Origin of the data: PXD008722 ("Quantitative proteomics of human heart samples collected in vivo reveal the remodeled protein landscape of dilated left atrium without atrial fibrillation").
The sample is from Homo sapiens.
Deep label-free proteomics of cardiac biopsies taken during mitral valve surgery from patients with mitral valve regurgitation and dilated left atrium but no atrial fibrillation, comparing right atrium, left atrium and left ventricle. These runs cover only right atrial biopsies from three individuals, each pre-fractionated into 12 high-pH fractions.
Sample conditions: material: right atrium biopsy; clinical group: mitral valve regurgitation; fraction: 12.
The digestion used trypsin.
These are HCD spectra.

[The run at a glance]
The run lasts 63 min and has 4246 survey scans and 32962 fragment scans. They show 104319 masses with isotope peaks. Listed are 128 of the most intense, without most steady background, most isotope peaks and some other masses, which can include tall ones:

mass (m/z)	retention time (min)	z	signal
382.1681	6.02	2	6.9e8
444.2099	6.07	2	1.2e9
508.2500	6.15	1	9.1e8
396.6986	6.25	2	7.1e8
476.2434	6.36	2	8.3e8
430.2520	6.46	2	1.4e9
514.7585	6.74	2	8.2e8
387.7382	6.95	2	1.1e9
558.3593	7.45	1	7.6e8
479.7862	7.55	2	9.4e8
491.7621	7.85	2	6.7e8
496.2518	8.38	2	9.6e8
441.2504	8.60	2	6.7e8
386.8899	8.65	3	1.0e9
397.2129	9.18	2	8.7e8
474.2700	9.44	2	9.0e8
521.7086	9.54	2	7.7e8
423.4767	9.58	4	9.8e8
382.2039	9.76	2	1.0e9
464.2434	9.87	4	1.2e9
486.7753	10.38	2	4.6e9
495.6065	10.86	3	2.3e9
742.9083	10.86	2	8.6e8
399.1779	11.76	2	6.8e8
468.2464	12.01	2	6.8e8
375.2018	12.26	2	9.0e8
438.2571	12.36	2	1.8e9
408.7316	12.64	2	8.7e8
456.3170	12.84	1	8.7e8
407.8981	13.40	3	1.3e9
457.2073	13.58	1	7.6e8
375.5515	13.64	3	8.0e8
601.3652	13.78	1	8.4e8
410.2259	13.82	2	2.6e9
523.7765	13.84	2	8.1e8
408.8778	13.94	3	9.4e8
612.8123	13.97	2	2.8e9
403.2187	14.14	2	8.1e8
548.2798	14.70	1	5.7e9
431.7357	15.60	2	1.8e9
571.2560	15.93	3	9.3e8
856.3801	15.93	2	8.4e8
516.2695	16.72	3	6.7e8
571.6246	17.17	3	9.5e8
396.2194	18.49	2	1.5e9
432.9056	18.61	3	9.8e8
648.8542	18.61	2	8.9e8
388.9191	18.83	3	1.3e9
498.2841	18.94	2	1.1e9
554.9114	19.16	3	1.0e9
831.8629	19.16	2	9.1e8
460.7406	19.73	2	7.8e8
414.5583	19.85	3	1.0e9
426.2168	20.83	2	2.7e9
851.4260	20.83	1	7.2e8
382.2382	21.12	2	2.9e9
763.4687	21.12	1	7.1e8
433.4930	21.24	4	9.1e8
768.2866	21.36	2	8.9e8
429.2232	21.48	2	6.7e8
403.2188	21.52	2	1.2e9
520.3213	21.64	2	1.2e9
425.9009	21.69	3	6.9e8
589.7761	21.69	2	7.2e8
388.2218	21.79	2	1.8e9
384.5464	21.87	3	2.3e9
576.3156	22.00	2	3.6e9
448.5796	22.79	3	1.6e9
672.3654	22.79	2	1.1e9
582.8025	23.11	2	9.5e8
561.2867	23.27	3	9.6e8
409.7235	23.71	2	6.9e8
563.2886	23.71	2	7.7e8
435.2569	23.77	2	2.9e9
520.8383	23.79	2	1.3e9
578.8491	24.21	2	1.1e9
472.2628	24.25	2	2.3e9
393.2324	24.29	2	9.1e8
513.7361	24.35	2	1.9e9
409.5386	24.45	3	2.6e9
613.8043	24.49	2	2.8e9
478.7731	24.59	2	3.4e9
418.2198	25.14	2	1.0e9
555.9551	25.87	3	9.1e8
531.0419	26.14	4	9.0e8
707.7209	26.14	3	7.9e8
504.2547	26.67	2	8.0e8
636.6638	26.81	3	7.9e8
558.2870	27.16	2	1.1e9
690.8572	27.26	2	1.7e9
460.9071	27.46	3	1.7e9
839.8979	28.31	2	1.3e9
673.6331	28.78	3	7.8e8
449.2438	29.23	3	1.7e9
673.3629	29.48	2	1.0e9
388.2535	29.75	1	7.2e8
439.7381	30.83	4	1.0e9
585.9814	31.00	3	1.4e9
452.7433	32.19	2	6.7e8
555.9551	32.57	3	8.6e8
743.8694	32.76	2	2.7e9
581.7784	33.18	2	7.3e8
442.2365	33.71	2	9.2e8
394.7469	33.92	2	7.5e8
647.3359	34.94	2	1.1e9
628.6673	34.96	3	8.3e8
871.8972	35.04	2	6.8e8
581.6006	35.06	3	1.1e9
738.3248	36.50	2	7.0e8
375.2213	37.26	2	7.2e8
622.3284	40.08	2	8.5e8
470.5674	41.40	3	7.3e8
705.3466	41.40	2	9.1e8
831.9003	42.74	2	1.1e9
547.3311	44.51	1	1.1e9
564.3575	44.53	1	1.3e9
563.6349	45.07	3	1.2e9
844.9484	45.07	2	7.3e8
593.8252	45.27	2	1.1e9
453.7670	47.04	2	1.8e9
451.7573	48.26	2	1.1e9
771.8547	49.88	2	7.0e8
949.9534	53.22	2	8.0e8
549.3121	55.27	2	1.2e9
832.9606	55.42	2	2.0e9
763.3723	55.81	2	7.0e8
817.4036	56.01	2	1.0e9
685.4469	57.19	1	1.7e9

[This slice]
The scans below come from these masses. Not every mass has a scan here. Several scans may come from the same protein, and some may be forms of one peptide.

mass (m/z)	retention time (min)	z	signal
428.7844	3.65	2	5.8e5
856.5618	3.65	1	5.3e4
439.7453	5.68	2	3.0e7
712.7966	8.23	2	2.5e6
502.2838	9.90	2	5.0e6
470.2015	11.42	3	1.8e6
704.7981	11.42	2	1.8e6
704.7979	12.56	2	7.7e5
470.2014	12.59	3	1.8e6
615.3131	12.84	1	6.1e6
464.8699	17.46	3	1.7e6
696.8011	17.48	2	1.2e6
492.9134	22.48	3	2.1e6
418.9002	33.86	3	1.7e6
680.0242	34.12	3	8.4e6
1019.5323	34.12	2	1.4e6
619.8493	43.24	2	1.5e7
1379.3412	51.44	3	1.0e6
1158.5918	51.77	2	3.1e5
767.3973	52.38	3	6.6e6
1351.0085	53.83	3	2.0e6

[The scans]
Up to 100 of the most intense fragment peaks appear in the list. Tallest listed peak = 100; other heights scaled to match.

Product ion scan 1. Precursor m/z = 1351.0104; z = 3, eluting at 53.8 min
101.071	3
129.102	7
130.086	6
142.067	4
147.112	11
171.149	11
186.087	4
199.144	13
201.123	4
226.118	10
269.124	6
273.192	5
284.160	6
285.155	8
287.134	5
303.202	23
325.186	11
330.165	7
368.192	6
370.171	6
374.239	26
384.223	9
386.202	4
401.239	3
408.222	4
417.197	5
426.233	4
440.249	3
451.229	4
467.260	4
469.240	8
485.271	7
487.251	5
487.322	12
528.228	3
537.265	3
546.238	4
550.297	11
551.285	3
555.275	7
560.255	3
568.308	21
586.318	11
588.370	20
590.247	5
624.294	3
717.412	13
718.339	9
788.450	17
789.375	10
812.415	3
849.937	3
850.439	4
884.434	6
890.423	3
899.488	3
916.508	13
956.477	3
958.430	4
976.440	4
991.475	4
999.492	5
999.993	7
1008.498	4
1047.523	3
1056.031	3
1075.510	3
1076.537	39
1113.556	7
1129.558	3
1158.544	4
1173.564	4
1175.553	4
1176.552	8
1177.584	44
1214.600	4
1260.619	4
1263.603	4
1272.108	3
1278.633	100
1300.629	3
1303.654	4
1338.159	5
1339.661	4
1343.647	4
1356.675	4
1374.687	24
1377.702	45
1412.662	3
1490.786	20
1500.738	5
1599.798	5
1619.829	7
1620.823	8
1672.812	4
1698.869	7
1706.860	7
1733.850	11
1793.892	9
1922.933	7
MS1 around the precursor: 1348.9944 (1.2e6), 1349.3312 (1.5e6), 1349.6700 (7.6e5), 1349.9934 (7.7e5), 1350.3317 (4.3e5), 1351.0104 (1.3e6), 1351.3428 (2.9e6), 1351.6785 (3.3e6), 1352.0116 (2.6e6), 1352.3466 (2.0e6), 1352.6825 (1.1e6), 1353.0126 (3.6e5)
Fragment assignments:
147.112 y1
303.202 y3
374.239 y4
487.322 y5
588.370 y6
717.412 y7
788.450 y8
916.508 y9
1076.537 y10
1177.584 y11
1278.633 y12
1377.702 y13
1490.786 y14
1619.829 y15
1706.860 y16
1793.892 y17
1922.933 y18
199.144 b2
384.223 b4
485.271 b5
586.318 b6
812.415 b8
1175.553 b11
1303.654 b12
1374.687 b13
1599.798 b15
1698.869 b16
849.937 b16^2
1008.498 b19^2
1129.558 b21^2
129.102 y1-H2O
130.086 y1-NH3
899.488 y9-NH3
1260.619 y12-H2O
467.260 b5-H2O
568.308 b6-H2O
1356.675 b13-H2O
956.477 b18-NH3^2
999.492 b19-H2O^2
999.993 b19-NH3^2
1056.031 b20-H2O^2
1272.108 b24-H2O^2
171.149 a2
186.087 internal-GQ
201.123 internal-VT
226.118 internal-PQ
269.124 internal-GQT-H2O
285.155 internal-VGQ
287.134 internal-GQT
325.186 internal-PQV
330.165 internal-VTE
386.202 internal-VGQT
417.197 internal-VTES
426.233 internal-EKAP
555.275 internal-PQVTE
590.247 internal-PESFE
718.339 internal-PESFEK
101.071 imm. Q
850.439 b16^2 iso1
1620.823 y15 iso1
Proposed sequence: VVGQTTPESFEKAPQVTESIESSELVTTC[+57.0215]QAETLAGVK [99%]
Source protein: A-kinase anchor protein 12 (AKAP12, Q02952)

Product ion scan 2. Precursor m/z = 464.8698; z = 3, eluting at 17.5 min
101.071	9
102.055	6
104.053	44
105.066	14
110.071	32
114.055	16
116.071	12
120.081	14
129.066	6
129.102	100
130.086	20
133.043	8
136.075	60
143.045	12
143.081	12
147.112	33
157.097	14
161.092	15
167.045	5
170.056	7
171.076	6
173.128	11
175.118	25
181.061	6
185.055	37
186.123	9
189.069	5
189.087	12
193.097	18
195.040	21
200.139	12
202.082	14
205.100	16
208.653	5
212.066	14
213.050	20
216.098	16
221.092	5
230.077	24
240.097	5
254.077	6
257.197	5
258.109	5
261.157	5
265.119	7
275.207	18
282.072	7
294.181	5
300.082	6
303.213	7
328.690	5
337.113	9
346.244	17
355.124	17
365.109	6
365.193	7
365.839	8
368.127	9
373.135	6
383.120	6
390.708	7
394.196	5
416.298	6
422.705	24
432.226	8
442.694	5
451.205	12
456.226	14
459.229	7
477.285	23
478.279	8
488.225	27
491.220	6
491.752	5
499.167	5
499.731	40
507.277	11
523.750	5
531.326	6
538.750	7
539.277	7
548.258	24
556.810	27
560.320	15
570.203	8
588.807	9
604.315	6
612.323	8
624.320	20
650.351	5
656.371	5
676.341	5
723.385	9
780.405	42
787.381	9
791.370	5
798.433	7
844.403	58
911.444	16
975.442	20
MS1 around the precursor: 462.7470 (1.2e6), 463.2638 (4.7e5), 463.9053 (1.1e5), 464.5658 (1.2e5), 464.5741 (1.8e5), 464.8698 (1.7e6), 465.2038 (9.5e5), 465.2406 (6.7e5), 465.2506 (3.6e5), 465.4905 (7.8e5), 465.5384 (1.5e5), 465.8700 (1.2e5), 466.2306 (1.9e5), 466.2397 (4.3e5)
Fragment assignments:
147.112 y1
275.207 y2
346.244 y3
477.285 y4
624.320 y5
787.381 y6
394.196 y6^2
844.403 y7
422.705 y7^2
975.442 y8
488.225 y8^2
538.750 y9^2
230.077 b2
129.102 y1-H2O
130.086 y1-NH3
257.197 y2-H2O
560.320 y5-CH4SO
723.385 y6-CH4SO
780.405 y7-CH4SO
390.708 y7-CH4SO^2
911.444 y8-CH4SO
456.226 y8-CH4SO^2
212.066 b2-H2O
213.050 b2-NH3
300.082 b3-NH3
202.082 a2
368.127 internal-GYM[+15.9949]
499.167 internal-MGYM[+15.9949]
104.053 imm. M
136.075 imm. Y
Proposed sequence: DNSTMGYM[+15.9949]MAKK [95%]
Source protein: Heat shock protein HSP 90-beta (HSP90AB1, P08238) (or a close relative)

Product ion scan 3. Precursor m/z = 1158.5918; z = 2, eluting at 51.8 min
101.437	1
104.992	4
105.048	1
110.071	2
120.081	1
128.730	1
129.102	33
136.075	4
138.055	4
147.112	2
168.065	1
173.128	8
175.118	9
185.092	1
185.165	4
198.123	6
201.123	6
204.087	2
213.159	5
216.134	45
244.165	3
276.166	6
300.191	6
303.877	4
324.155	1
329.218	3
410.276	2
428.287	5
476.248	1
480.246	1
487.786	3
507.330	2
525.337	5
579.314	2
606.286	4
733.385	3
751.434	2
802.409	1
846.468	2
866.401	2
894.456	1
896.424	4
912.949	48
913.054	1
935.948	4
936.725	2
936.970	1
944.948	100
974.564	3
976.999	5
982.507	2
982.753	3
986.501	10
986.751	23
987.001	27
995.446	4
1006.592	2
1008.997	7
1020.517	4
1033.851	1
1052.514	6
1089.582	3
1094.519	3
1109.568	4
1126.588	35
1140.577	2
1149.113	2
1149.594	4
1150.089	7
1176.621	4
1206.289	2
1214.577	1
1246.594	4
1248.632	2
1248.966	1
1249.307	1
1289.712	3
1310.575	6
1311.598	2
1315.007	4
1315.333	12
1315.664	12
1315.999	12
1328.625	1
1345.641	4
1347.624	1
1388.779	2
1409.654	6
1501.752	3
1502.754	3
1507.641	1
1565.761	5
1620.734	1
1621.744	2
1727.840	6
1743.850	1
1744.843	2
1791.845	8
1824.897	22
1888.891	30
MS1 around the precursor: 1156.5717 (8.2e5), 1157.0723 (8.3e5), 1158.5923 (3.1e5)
Fragment assignments:
175.118 y1
606.286 y5
866.401 y7
995.446 y8
1094.519 y9
1310.575 y11
1409.654 y12
1565.761 y14
1791.845 y16
896.424 y16^2
1888.891 y17
944.948 y17^2
1008.997 y18^2
1052.514 y19^2
213.159 b2
300.191 b3
428.287 b4
525.337 b5
751.434 b7
1006.592 b10
802.409 y7-CH4SO
1246.594 y11-CH4SO
1501.752 y14-CH4SO
1727.840 y16-CH4SO
1824.897 y17-CH4SO
912.949 y17-CH4SO^2
935.948 y17-H2O^2
976.999 y18-CH4SO^2
1020.517 y19-CH4SO^2
410.276 b4-H2O
507.330 b5-H2O
185.165 a2
1126.588 prec-CH4SO^2
1149.594 prec-H2O^2
1150.089 prec-NH3^2
324.155 internal-PPE
329.218 internal-LSK
480.246 internal-PPEGV
579.314 internal-PPEGVV
1502.754 y14-CH4SO iso1
Proposed sequence: VLSKPPEGVVSEVEM[+15.9949]LSSQER [99%]
Source protein: A-kinase anchor protein 12 (AKAP12, Q02952)

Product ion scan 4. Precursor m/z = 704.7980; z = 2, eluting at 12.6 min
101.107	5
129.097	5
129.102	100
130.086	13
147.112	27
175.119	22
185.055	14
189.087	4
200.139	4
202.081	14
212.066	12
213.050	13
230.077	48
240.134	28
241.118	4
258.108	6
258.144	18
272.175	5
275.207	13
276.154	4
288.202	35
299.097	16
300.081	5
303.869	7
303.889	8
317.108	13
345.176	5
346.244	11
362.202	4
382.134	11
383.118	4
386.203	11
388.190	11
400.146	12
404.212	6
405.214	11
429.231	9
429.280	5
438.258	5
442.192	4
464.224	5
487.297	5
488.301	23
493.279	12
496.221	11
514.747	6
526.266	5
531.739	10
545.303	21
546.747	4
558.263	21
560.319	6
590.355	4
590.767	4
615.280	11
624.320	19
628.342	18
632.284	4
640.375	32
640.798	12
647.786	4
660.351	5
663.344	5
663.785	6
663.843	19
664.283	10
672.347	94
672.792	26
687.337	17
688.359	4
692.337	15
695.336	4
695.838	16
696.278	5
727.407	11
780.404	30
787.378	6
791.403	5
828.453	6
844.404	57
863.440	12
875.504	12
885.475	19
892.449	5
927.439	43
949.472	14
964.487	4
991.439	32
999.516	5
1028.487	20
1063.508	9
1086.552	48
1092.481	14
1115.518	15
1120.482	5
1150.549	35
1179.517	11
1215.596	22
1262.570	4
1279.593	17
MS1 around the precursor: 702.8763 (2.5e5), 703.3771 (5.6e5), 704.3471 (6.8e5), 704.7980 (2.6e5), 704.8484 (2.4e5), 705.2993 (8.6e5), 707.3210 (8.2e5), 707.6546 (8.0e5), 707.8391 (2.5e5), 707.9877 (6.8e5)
Relative to scan 2, this peptide measures about 15.99 Da heavier. Shared peaks include that scan's b2, y1, y2, y3, y5, y6 and y7. Shifted by that mass, divided by the ion's charge: that scan's y4 to 493.279, y8 to 991.439, y8^2 to 496.221, y9^2 to 546.747.
Fragment assignments:
147.112 y1
275.207 y2
346.244 y3
493.279 y4
624.320 y5
787.378 y6
844.404 y7
991.439 y8
496.221 y8^2
1092.481 y9
546.747 y9^2
1179.517 y10
230.077 b2
317.108 b3
129.102 y1-H2O
130.086 y1-NH3
429.280 y4-CH4SO
560.319 y5-CH4SO
780.404 y7-CH4SO
927.439 y8-CH4SO
464.224 y8-CH4SO^2
1028.487 y9-CH4SO
514.747 y9-CH4SO^2
1115.518 y10-CH4SO
212.066 b2-H2O
213.050 b2-NH3
299.097 b3-H2O
300.081 b3-NH3
400.146 b4-H2O
202.081 a2
696.278 prec-NH3^2
101.107 imm. K
Proposed sequence: DNSTM[+15.9949]GYMM[+15.9949]AKK [95%]
Source protein: Heat shock protein HSP 90-beta (HSP90AB1, P08238) (or a close relative)

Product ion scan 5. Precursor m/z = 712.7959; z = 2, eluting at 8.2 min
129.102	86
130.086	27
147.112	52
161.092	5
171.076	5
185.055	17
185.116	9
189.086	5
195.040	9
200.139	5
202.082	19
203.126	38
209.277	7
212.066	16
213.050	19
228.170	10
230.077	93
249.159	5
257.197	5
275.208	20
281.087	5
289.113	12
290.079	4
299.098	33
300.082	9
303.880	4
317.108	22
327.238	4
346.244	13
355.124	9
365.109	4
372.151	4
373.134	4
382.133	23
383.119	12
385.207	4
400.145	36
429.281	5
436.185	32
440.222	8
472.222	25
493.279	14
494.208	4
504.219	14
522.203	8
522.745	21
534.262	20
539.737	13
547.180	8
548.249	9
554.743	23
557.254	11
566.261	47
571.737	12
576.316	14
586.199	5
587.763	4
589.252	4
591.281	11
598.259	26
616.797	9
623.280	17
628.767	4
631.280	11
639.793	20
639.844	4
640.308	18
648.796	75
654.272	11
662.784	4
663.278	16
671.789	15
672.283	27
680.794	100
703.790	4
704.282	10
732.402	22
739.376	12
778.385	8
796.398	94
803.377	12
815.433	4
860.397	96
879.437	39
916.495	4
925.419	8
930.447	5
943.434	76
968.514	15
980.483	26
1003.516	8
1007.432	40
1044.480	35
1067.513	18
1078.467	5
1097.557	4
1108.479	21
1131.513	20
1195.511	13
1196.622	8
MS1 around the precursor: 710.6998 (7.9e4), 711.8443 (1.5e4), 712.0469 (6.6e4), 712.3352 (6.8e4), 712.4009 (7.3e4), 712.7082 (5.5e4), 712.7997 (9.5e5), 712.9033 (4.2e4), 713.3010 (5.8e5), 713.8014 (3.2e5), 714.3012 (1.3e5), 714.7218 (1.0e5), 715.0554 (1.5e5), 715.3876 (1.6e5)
Fragment assignments:
147.112 y1
275.208 y2
346.244 y3
640.308 y5
803.377 y6
860.397 y7
1007.432 y8
504.219 y8^2
1108.479 y9
554.743 y9^2
1195.511 y10
598.259 y10^2
230.077 b2
317.108 b3
129.102 y1-H2O
130.086 y1-NH3
257.197 y2-H2O
943.434 y8-CH4SO
472.222 y8-CH4SO^2
1044.480 y9-CH4SO
522.745 y9-CH4SO^2
1131.513 y10-CH4SO
566.261 y10-CH4SO^2
589.252 y10-H2O^2
212.066 b2-H2O
213.050 b2-NH3
299.098 b3-H2O
300.082 b3-NH3
400.145 b4-H2O
547.180 b5-H2O
202.082 a2
289.113 a3
680.794 prec-CH4SO^2
703.790 prec-H2O^2
704.282 prec-NH3^2
494.208 internal-M[+31.9898]MAK
Proposed sequence: DNSTM[+15.9949]GYM[+31.9898]MAKK [45%] or DNSTM[+15.9949]GYMM[+31.9898]AKK [40%]
Source protein: Heat shock protein HSP 90-beta (HSP90AB1, P08238) (or a close relative)

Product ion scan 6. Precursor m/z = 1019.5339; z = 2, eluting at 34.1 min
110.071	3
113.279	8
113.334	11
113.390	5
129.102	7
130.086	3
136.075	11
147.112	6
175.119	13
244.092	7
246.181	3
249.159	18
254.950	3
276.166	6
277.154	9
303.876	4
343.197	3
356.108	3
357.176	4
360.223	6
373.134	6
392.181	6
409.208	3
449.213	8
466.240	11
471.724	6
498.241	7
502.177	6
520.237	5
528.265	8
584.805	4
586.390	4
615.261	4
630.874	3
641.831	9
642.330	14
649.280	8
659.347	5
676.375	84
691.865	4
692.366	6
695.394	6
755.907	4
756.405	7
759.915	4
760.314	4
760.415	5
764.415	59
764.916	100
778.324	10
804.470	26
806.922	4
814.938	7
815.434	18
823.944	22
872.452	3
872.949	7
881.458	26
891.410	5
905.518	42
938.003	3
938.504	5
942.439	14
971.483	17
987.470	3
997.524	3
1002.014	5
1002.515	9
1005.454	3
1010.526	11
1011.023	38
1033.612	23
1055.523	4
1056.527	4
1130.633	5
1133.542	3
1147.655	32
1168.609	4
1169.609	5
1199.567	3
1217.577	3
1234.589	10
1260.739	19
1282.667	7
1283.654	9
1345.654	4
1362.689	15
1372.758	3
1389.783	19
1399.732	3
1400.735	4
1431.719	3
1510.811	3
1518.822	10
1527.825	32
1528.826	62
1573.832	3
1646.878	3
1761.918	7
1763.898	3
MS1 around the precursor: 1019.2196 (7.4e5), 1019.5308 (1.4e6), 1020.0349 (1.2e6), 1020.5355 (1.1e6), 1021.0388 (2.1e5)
Fragment assignments:
175.119 y1
276.166 y2
466.240 y3
676.375 y5
804.470 y6
905.518 y7
1033.612 y8
1147.655 y9
1260.739 y10
630.874 y10^2
1389.783 y11
695.394 y11^2
1518.822 y12
759.915 y12^2
1646.878 y13
823.944 y13^2
1761.918 y14
881.458 y14^2
938.003 y15^2
277.154 b2
392.181 b3
520.237 b4
649.280 b5
778.324 b6
891.410 b7
1005.454 b8
1133.542 b9
1234.589 b10
1362.689 b11
449.213 y3-NH3
659.347 y5-NH3
1130.633 y9-NH3
1372.758 y11-NH3
814.938 y13-H2O^2
815.434 y13-NH3^2
872.452 y14-H2O^2
760.314 b6-H2O
1345.654 b11-NH3
872.949 b14-H2O^2
249.159 a2
1010.526 prec-H2O^2
1011.023 prec-NH3^2
244.092 internal-DQ
357.176 internal-IDQ
373.134 internal-DQE
502.177 internal-DQEE
136.075 imm. Y
760.415 y12^2 iso1
938.504 y15^2 iso1
Proposed sequence: YIDQEELNKTKPIW[+3.9949]TR [90%]
Source protein: Heat shock protein HSP 90-beta (HSP90AB1, P08238) (or a close relative)

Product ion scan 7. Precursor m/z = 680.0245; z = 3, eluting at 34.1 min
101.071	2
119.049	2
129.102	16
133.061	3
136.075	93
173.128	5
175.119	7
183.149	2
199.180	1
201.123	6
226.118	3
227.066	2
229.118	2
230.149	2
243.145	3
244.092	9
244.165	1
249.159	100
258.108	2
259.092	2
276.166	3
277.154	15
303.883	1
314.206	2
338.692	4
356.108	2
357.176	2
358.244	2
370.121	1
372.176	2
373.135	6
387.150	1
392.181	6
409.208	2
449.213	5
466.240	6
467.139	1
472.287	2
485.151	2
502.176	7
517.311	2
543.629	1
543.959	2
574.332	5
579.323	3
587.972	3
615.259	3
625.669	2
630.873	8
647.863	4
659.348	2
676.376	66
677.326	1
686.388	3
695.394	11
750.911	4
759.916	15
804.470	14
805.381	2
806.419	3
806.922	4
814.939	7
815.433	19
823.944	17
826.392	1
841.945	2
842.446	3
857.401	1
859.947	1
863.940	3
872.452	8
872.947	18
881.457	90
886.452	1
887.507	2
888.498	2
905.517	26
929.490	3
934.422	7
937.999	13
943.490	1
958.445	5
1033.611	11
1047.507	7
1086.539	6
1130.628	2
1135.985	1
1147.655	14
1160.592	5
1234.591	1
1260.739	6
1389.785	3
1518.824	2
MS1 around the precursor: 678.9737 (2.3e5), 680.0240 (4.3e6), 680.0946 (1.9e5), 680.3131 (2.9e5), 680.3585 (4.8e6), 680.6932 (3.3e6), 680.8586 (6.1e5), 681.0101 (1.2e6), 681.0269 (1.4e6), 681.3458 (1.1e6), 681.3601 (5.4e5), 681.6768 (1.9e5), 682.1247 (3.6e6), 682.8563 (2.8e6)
Same neutral mass as scan 6, in a different charge state and at about the same time. Shared peaks include that scan's y10^2, y11, y11^2, y12, y12^2, y13^2, y14^2 and y15^2.
Fragment assignments:
175.119 y1
276.166 y2
466.240 y3
579.323 y4
676.376 y5
338.692 y5^2
804.470 y6
905.517 y7
1033.611 y8
517.311 y8^2
1147.655 y9
574.332 y9^2
1260.739 y10
630.873 y10^2
1389.785 y11
695.394 y11^2
1518.824 y12
759.916 y12^2
823.944 y13^2
881.457 y14^2
587.972 y14^3
937.999 y15^2
625.669 y15^3
277.154 b2
392.181 b3
1234.591 b10
449.213 y3-NH3
659.348 y5-NH3
887.507 y7-H2O
888.498 y7-NH3
1130.628 y9-NH3
686.388 y11-H2O^2
750.911 y12-H2O^2
814.939 y13-H2O^2
815.433 y13-NH3^2
872.452 y14-H2O^2
929.490 y15-NH3^2
872.947 b14-H2O^2
249.159 a2
201.123 internal-ID-CO
229.118 internal-ID
230.149 internal-KT
243.145 internal-NK
244.092 internal-DQ
258.108 internal-QE
259.092 internal-EE
357.176 internal-IDQ
358.244 internal-KTK
372.176 internal-EEL
373.135 internal-DQE
387.150 internal-QEE
472.287 internal-NKTK
502.176 internal-DQEE
101.071 imm. Q
136.075 imm. Y
Proposed sequence: YIDQEELNKTKPIW[+3.9949]TR [90%]
Source protein: Heat shock protein HSP 90-beta (HSP90AB1, P08238) (or a close relative)

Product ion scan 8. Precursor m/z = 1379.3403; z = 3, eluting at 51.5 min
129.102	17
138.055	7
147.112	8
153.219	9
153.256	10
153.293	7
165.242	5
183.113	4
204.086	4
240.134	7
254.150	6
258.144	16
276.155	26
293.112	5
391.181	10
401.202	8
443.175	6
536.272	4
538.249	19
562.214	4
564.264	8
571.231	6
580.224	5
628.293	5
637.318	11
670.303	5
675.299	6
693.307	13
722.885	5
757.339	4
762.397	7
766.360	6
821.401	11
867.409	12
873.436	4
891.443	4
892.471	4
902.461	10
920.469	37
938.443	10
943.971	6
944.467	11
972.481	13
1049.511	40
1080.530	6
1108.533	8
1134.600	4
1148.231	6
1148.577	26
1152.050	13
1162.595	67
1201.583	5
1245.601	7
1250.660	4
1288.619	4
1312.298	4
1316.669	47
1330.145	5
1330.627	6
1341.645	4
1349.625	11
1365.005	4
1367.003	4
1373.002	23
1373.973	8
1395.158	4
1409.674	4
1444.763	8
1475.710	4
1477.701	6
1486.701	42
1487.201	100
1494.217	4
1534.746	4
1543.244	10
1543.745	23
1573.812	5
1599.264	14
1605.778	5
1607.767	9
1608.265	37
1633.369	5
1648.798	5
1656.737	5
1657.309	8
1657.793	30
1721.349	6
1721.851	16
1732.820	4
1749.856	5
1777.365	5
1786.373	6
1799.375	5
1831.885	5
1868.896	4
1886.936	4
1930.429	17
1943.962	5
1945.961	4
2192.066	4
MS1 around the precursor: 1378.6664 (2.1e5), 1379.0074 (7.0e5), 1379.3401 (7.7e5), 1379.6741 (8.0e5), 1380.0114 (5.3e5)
Fragment assignments:
147.112 y1
276.155 y2
391.181 y3
538.249 y4
637.318 y5
766.360 y6
867.409 y7
938.443 y8
1148.577 y10
1316.669 y12
1444.763 y13
722.885 y13^2
1573.812 y14
1886.936 y17
943.971 y17^2
1943.962 y18
972.481 y18^2
1108.533 y21^2
1152.050 y22^2
1201.583 y23^2
1330.145 y25^2
1486.701 y28^2
1543.244 y29^2
1607.767 y30^2
1657.309 y31^2
1721.349 y32^2
401.202 b4
564.264 b5
693.307 b6
821.401 b7
920.469 b8
1049.511 b9
1162.595 b10
1475.710 b13
1732.820 b15
1831.885 b16
1409.674 b26^2
129.102 y1-H2O
258.144 y2-H2O
1477.701 y28-H2O^2
1777.365 y33-NH3^2
183.113 b2-H2O
254.150 b3-H2O
675.299 b6-H2O
902.461 b8-H2O
536.272 a5
892.471 a8
1134.600 a10
293.112 internal-EY
443.175 internal-PSEE
571.231 internal-PSEEQ
670.303 internal-PSEEQV
944.467 y17^2 iso1
1487.201 y28^2 iso1
1543.745 y29^2 iso1
1608.265 y30^2 iso1
1721.851 y32^2 iso1
Proposed sequence: LSAEYEKVELPSEEQVSGSQGPSEEKPAPLATEVFDEK with an M+2 precursor [95%]
Source protein: A-kinase anchor protein 12 (AKAP12, Q02952)

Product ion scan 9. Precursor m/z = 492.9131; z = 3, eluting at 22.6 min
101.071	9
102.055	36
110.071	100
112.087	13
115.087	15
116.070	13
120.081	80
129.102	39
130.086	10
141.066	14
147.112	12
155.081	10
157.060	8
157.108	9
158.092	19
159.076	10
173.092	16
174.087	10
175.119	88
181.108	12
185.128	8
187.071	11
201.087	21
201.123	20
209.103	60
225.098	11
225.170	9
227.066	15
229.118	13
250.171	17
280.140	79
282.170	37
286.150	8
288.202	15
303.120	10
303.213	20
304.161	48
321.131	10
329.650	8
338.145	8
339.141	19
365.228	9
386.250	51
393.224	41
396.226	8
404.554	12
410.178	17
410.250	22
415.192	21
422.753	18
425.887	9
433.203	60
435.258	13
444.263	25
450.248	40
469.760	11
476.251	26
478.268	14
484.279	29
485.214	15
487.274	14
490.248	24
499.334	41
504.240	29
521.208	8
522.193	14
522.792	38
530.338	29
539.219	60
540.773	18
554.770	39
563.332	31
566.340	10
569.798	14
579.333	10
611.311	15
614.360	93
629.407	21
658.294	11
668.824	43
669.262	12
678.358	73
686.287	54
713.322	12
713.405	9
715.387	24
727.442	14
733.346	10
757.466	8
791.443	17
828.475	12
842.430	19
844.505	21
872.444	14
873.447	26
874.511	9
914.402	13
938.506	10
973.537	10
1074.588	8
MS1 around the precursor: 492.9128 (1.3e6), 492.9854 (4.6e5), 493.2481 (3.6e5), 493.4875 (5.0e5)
Fragment assignments:
175.119 y1
303.213 y2
450.248 y3
563.332 y4
282.170 y4^2
678.358 y5
791.443 y6
396.226 y6^2
938.506 y7
469.760 y7^2
569.798 y9^2
425.887 y10^3
339.141 b3
410.178 b4
539.219 b5
686.287 b6
914.402 b8
157.108 y1-H2O
158.092 y1-NH3
386.250 y3-CH4SO
499.334 y4-CH4SO
250.171 y4-CH4SO^2
614.360 y5-CH4SO
727.442 y6-CH4SO
874.511 y7-CH4SO
1074.588 y9-CH4SO
321.131 b3-H2O
521.208 b5-H2O
522.193 b5-NH3
669.262 b6-NH3
174.087 a2
658.294 a6
338.145 internal-HAE
485.214 internal-HAEF
102.055 imm. E
110.071 imm. H
112.087 imm. R-NH3
120.081 imm. F
Proposed sequence: NSHAEFLDIM[+15.9949]KR [99%]
Source protein: Deoxyribonuclease TATDN1 (TATDN1, Q6P1N9)

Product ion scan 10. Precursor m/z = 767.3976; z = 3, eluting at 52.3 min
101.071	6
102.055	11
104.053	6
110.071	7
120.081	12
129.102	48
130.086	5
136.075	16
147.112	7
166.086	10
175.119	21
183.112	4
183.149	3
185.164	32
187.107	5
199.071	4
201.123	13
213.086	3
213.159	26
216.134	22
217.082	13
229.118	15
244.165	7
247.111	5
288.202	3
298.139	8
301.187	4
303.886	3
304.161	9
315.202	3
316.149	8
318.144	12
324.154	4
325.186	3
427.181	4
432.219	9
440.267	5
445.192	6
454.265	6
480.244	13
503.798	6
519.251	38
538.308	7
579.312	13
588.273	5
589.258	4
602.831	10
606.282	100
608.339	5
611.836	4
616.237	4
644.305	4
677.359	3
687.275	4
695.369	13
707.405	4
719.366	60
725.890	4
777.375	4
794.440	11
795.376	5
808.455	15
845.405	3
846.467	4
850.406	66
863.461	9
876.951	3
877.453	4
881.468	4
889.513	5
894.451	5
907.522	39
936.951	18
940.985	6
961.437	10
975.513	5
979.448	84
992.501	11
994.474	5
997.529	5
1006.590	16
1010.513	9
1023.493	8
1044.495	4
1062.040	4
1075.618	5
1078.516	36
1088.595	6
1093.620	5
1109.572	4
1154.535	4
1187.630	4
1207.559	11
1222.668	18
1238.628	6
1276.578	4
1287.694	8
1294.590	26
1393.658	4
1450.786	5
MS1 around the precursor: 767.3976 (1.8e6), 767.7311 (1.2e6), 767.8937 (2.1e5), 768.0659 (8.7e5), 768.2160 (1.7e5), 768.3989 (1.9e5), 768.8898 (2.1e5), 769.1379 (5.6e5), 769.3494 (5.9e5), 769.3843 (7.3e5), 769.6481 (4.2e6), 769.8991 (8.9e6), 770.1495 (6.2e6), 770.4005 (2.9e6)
Against scan 3, the neutral mass is about 16.00 Da lighter. Shared peaks include that scan's b2, b10, y1 and y5. Shifted by that mass: that scan's y7 to 850.406, y8 to 979.448, y9 to 1078.516, y11 to 1294.590, y12 to 1393.658.
Fragment assignments:
175.119 y1
304.161 y2
432.219 y3
519.251 y4
606.282 y5
719.366 y6
850.406 y7
979.448 y8
1078.516 y9
1207.559 y10
1294.590 y11
1393.658 y12
936.951 y17^2
213.159 b2
808.455 b8
907.522 b9
454.265 b9^2
1006.590 b10
503.798 b10^2
1093.620 b11
1222.668 b12
611.836 b12^2
1450.786 b14
725.890 b14^2
588.273 y5-H2O
589.258 y5-NH3
961.437 y8-H2O
1276.578 y11-H2O
889.513 b9-H2O
1075.618 b11-H2O
538.308 b11-H2O^2
602.831 b12-H2O^2
185.164 a2
183.112 internal-LS-H2O
187.107 internal-VS
199.071 internal-SE-H2O
201.123 internal-LS
216.134 internal-SK
217.082 internal-SE
229.118 internal-EV
298.139 internal-VSE-H2O
316.149 internal-VSE
324.154 internal-PPE
445.192 internal-SEVE
480.244 internal-PPEGV
579.312 internal-PPEGVV
101.071 imm. Q
102.055 imm. E
104.053 imm. M
Proposed sequence: VLSKPPEGVVSEVEMLSSQER [99%]
Source protein: A-kinase anchor protein 12 (AKAP12, Q02952)
Likely also present: VM[+15.9949]AGALEGDLFIGPK, charge 2, m/z 767.40; its peaks: y1 147.112, y2 244.165, b2 247.111, y3 301.187, b3 318.144, y8 846.467, y9 975.513, y10 1088.595, y13 1287.694

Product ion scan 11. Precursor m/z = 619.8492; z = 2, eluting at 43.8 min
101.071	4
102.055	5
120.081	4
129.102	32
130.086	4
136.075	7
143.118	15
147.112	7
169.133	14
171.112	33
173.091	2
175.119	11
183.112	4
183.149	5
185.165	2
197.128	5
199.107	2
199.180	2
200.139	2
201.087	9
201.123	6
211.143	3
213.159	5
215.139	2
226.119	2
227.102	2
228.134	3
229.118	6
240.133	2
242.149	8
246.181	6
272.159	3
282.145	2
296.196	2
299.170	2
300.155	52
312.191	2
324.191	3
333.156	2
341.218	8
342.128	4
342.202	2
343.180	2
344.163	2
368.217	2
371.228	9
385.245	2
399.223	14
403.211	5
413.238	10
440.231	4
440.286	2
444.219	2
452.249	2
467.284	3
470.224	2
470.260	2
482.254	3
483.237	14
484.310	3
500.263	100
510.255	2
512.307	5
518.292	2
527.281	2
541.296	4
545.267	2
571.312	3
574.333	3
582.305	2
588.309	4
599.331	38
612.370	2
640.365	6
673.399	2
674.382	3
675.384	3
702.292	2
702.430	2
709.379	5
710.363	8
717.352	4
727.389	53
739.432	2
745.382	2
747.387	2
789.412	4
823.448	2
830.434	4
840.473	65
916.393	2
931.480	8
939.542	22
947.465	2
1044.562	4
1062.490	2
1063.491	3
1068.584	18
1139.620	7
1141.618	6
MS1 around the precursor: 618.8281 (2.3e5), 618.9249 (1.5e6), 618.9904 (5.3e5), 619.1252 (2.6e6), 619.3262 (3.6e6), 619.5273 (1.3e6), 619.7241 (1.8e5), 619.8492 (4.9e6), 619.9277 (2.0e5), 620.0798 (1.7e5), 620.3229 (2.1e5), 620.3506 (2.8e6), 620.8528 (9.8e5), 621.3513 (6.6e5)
Fragment assignments:
175.119 y1
403.211 y3
500.263 y4
599.331 y5
727.389 y6
840.473 y7
939.542 y8
1068.584 y9
1139.620 y10
171.112 b2
300.155 b3
399.223 b4
512.307 b5
640.365 b6
739.432 b7
482.254 y4-H2O
483.237 y4-NH3
582.305 y5-NH3
710.363 y6-NH3
823.448 y7-NH3
282.145 b3-H2O
143.118 a2
272.159 a3
371.228 a4
484.310 a5
612.370 a6
169.133 internal-VP-CO
173.091 internal-AE-CO
185.165 internal-VL-CO
197.128 internal-VP
200.139 internal-QV-CO
201.087 internal-AE
201.123 internal-EV-CO
213.159 internal-VL
228.134 internal-QV
229.118 internal-EV
242.149 internal-LQ
324.191 internal-EVL-H2O
341.218 internal-VLQ
342.202 internal-EVL
413.238 internal-AEVL
440.286 internal-VLQV
470.260 internal-EVLQ
101.071 imm. Q
102.055 imm. E
Proposed sequence: VAEVLQVPPMR [99%]
Source protein: NADH dehydrogenase [ubiquinone] flavoprotein 2, mitochondrial (NDUFV2, P19404)

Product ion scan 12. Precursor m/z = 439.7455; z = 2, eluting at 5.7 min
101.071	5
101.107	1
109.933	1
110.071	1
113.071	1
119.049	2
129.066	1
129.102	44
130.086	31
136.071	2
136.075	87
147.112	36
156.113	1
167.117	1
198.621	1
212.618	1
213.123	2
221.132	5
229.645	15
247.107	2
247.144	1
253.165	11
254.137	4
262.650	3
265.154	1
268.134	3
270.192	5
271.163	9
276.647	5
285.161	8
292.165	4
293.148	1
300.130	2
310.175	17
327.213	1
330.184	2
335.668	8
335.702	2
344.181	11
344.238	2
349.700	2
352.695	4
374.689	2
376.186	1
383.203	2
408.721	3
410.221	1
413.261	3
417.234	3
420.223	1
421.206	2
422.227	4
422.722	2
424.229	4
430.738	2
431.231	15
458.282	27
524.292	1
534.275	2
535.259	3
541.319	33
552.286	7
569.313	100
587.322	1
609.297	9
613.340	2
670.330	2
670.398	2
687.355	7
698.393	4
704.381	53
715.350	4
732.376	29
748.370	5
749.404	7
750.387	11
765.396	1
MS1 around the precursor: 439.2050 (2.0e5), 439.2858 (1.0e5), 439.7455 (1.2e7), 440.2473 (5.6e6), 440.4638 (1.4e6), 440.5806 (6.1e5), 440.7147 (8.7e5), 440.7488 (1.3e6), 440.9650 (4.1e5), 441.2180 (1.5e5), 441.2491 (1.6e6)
Fragment assignments:
147.112 y1
310.175 y2
609.297 y5
765.396 y6
383.203 y6^2
270.192 b2
327.213 b3
221.132 b4^2
569.313 b5
285.161 b5^2
732.376 b6
129.102 y1-H2O
130.086 y1-NH3
292.165 y2-H2O
293.148 y2-NH3
420.223 y3-H2O
421.206 y3-NH3
748.370 y6-NH3
374.689 y6-NH3^2
253.165 b2-NH3
424.229 b4-NH3
212.618 b4-NH3^2
715.350 b6-NH3
541.319 a5
704.381 a6
430.738 prec-H2O^2
431.231 prec-NH3^2
300.130 internal-GNQ
101.071 imm. Q
101.107 imm. K
136.075 imm. Y
Proposed sequence: LRGNQYK [99%]
Source protein: Matrix-remodeling-associated protein 7 (MXRA7, P84157)

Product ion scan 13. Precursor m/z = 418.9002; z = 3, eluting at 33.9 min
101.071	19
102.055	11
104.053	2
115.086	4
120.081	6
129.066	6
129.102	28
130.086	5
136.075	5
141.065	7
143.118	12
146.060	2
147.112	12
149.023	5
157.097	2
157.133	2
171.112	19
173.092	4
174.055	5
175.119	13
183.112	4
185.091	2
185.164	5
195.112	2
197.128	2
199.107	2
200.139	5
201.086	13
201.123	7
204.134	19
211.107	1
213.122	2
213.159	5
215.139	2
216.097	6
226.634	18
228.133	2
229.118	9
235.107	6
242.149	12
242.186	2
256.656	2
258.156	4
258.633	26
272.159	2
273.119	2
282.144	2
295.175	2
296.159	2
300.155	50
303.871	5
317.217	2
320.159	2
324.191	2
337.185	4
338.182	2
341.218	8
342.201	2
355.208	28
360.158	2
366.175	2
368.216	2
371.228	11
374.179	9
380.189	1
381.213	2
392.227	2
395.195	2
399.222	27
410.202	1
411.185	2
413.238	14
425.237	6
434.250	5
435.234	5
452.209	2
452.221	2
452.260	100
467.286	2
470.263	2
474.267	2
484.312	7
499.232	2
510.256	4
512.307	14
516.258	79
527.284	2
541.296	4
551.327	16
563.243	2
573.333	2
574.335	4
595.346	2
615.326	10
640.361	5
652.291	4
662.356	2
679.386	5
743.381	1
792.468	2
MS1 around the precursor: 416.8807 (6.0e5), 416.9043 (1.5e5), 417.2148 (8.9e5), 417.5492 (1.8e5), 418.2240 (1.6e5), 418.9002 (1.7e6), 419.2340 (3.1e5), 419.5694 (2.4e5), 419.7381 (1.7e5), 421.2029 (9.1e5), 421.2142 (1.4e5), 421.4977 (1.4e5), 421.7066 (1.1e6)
Relative to scan 11, the neutral mass is about 15.99 Da heavier. Recurring here: that scan's b2, b3, b4, b5, b6 and y1. Moved by the same mass: that scan's y4 to 516.258, y5 to 615.326, y6 to 743.381.
Fragment assignments:
175.119 y1
516.258 y4
258.633 y4^2
615.326 y5
743.381 y6
171.112 b2
300.155 b3
399.222 b4
512.307 b5
640.361 b6
258.156 y2-CH4SO
355.208 y3-CH4SO
452.260 y4-CH4SO
499.232 y4-NH3
226.634 y4-CH4SO^2
551.327 y5-CH4SO
679.386 y6-CH4SO
792.468 y7-CH4SO
282.144 b3-H2O
381.213 b4-H2O
143.118 a2
272.159 a3
371.228 a4
484.312 a5
324.191 internal-EVL-H2O
341.218 internal-VLQ
342.201 internal-EVL
413.238 internal-AEVL
470.263 internal-EVLQ
101.071 imm. Q
102.055 imm. E
104.053 imm. M
Proposed sequence: VAEVLQVPPM[+15.9949]R [99%]
Source protein: NADH dehydrogenase [ubiquinone] flavoprotein 2, mitochondrial (NDUFV2, P19404)

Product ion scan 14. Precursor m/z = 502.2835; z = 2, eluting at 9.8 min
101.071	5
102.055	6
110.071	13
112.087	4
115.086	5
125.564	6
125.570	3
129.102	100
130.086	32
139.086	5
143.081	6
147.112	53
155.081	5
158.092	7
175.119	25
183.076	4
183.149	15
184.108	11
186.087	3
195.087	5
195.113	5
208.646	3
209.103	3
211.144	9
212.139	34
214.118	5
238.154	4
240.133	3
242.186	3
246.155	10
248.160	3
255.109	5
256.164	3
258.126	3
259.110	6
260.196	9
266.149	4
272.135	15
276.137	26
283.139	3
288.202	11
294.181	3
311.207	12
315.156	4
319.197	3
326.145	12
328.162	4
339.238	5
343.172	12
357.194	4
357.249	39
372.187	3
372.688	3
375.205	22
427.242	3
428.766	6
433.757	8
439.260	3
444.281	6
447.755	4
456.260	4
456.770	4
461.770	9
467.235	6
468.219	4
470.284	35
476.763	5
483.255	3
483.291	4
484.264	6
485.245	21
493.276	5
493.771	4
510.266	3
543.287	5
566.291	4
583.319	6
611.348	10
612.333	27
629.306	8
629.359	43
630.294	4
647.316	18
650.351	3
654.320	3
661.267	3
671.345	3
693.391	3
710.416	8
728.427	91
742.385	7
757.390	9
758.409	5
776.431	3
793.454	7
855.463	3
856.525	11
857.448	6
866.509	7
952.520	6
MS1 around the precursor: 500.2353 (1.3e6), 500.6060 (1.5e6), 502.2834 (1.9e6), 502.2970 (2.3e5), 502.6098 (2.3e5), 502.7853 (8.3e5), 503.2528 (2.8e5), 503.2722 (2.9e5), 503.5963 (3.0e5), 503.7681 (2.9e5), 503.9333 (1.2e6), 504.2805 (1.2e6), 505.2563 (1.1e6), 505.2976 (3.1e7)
Fragment assignments:
147.112 y1
260.196 y2
357.249 y3
444.281 y4
629.359 y6
728.427 y7
856.525 y8
428.766 y8^2
276.137 b2
375.205 b3
647.316 b6
372.688 b7^2
857.448 b8
129.102 y1-H2O
130.086 y1-NH3
242.186 y2-H2O
339.238 y3-H2O
483.291 y5-H2O
611.348 y6-H2O
612.333 y6-NH3
710.416 y7-H2O
212.139 b2-CH4SO
258.126 b2-H2O
259.110 b2-NH3
311.207 b3-CH4SO
357.194 b3-H2O
272.135 b5-NH3^2
583.319 b6-CH4SO
629.306 b6-H2O
630.294 b6-NH3
315.156 b6-H2O^2
793.454 b8-CH4SO
470.284 prec-CH4SO^2
493.276 prec-H2O^2
493.771 prec-NH3^2
158.092 internal-QG-CO
183.149 internal-PL-CO
186.087 internal-QG
211.144 internal-PL
372.187 internal-VQGS
101.071 imm. Q
Proposed sequence: M[+15.9949]KVQGSPLK [99%]
Source protein: A-kinase anchor protein 12 (AKAP12, Q02952)

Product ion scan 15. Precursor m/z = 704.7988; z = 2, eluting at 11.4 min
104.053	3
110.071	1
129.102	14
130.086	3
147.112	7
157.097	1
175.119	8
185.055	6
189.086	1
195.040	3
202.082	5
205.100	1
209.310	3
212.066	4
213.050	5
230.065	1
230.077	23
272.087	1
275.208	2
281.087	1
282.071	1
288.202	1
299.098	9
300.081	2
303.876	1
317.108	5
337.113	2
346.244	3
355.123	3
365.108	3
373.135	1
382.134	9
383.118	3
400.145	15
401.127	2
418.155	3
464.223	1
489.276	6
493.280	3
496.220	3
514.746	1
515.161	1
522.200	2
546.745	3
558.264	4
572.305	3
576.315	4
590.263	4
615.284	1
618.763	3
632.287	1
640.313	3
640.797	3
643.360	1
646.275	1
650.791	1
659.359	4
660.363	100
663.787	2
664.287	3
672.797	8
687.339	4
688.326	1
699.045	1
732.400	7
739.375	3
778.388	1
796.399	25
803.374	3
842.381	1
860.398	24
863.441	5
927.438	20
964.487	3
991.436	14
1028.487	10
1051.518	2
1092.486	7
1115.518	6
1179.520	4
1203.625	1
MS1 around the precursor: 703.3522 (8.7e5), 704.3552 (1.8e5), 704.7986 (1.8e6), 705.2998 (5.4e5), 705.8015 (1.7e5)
The same precursor as scan 4. A modification may sit on another residue here, which would move the fragments between the two sites. Recurring here: that scan's y2, y3, y4, y8, y8^2, y9, y9^2 and y10.
Fragment assignments:
147.112 y1
275.208 y2
346.244 y3
493.280 y4
640.313 y5
803.374 y6
860.398 y7
991.436 y8
496.220 y8^2
1092.486 y9
546.745 y9^2
1179.520 y10
590.263 y10^2
230.077 b2
317.108 b3
418.155 b4
129.102 y1-H2O
130.086 y1-NH3
576.315 y5-CH4SO
739.375 y6-CH4SO
796.399 y7-CH4SO
927.438 y8-CH4SO
464.223 y8-CH4SO^2
1028.487 y9-CH4SO
514.746 y9-CH4SO^2
1115.518 y10-CH4SO
558.264 y10-CH4SO^2
212.066 b2-H2O
213.050 b2-NH3
299.098 b3-H2O
300.081 b3-NH3
400.145 b4-H2O
401.127 b4-NH3
202.082 a2
672.797 prec-CH4SO^2
515.161 internal-GYM[+15.9949]M[+15.9949]
104.053 imm. M
Proposed sequence: DNSTMGYM[+15.9949]M[+15.9949]AKK [99%]
Source protein: Heat shock protein HSP 90-beta (HSP90AB1, P08238) (or a close relative)

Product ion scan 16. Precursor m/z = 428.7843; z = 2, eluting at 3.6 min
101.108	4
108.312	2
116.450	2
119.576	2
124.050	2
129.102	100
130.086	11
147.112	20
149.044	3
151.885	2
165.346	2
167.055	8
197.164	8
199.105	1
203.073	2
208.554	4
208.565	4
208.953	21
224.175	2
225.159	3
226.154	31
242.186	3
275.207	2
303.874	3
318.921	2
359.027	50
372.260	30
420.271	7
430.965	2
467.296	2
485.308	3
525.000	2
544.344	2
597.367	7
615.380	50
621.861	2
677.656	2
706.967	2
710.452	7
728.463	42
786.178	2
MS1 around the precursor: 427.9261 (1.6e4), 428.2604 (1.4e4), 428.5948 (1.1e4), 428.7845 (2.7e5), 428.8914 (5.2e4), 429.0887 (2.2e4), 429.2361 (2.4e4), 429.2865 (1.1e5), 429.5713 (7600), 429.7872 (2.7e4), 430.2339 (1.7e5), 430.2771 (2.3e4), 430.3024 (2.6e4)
Fragment assignments:
147.112 y1
275.207 y2
372.260 y3
544.344 y5
615.380 y6
728.463 y7
242.186 b2
485.308 b5
710.452 b7
129.102 y1-H2O
130.086 y1-NH3
597.367 y6-H2O
224.175 b2-H2O
225.159 b2-NH3
467.296 b5-H2O
101.108 a1
420.271 prec-NH3^2
226.154 internal-PK
Proposed sequence: KLAATPKK [99%]
Source protein: Histone H1.0 (H1-0, P07305)

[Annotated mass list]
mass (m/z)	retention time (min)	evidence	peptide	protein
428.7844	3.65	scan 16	KLAATPKK	H1-0
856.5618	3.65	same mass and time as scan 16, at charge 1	KLAATPKK	H1-0
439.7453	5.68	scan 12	LRGNQYK	MXRA7
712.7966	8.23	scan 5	DNSTM[+15.9949]GYM[+31.9898]MAKK (site uncertain)	HSP90AB1 (or a close relative)
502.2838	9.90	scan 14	M[+15.9949]KVQGSPLK	AKAP12
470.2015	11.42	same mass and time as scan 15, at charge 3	DNSTMGYM[+15.9949]M[+15.9949]AKK	HSP90AB1 (or a close relative)
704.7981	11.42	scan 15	DNSTMGYM[+15.9949]M[+15.9949]AKK	HSP90AB1 (or a close relative)
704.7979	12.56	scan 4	DNSTM[+15.9949]GYMM[+15.9949]AKK	HSP90AB1 (or a close relative)
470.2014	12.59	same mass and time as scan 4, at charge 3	DNSTM[+15.9949]GYMM[+15.9949]AKK	HSP90AB1 (or a close relative)
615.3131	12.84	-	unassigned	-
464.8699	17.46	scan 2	DNSTMGYM[+15.9949]MAKK	HSP90AB1 (or a close relative)
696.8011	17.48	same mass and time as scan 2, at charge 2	DNSTMGYM[+15.9949]MAKK	HSP90AB1 (or a close relative)
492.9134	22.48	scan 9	NSHAEFLDIM[+15.9949]KR	TATDN1
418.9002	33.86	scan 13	VAEVLQVPPM[+15.9949]R	NDUFV2
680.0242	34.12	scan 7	YIDQEELNKTKPIW[+3.9949]TR	HSP90AB1 (or a close relative)
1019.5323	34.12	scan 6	YIDQEELNKTKPIW[+3.9949]TR	HSP90AB1 (or a close relative)
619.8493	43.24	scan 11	VAEVLQVPPMR	NDUFV2
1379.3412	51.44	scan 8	LSAEYEKVELPSEEQVSGSQGPSEEKPAPLATEVFDEK with an M+2 precursor	AKAP12
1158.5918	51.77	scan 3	VLSKPPEGVVSEVEM[+15.9949]LSSQER	AKAP12
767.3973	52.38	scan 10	VLSKPPEGVVSEVEMLSSQER	AKAP12
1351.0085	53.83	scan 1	VVGQTTPESFEKAPQVTESIESSELVTTC[+57.0215]QAETLAGVK	AKAP12

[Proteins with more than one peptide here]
- Scans 1, 3, 8, 10 and 14: 4 peptides of A-kinase anchor protein 12 (AKAP12, Q02952). These scans cover residues 370-407, 488-517 and 1111-1148 of its 1782 residues.
- Scans 2, 4, 5, 6, 7 and 15: 2 peptides of Heat shock protein HSP 90-beta (HSP90AB1, P08238). These scans cover residues 276-291 and 613-624 of its 724 residues. Each could also come from a close relative.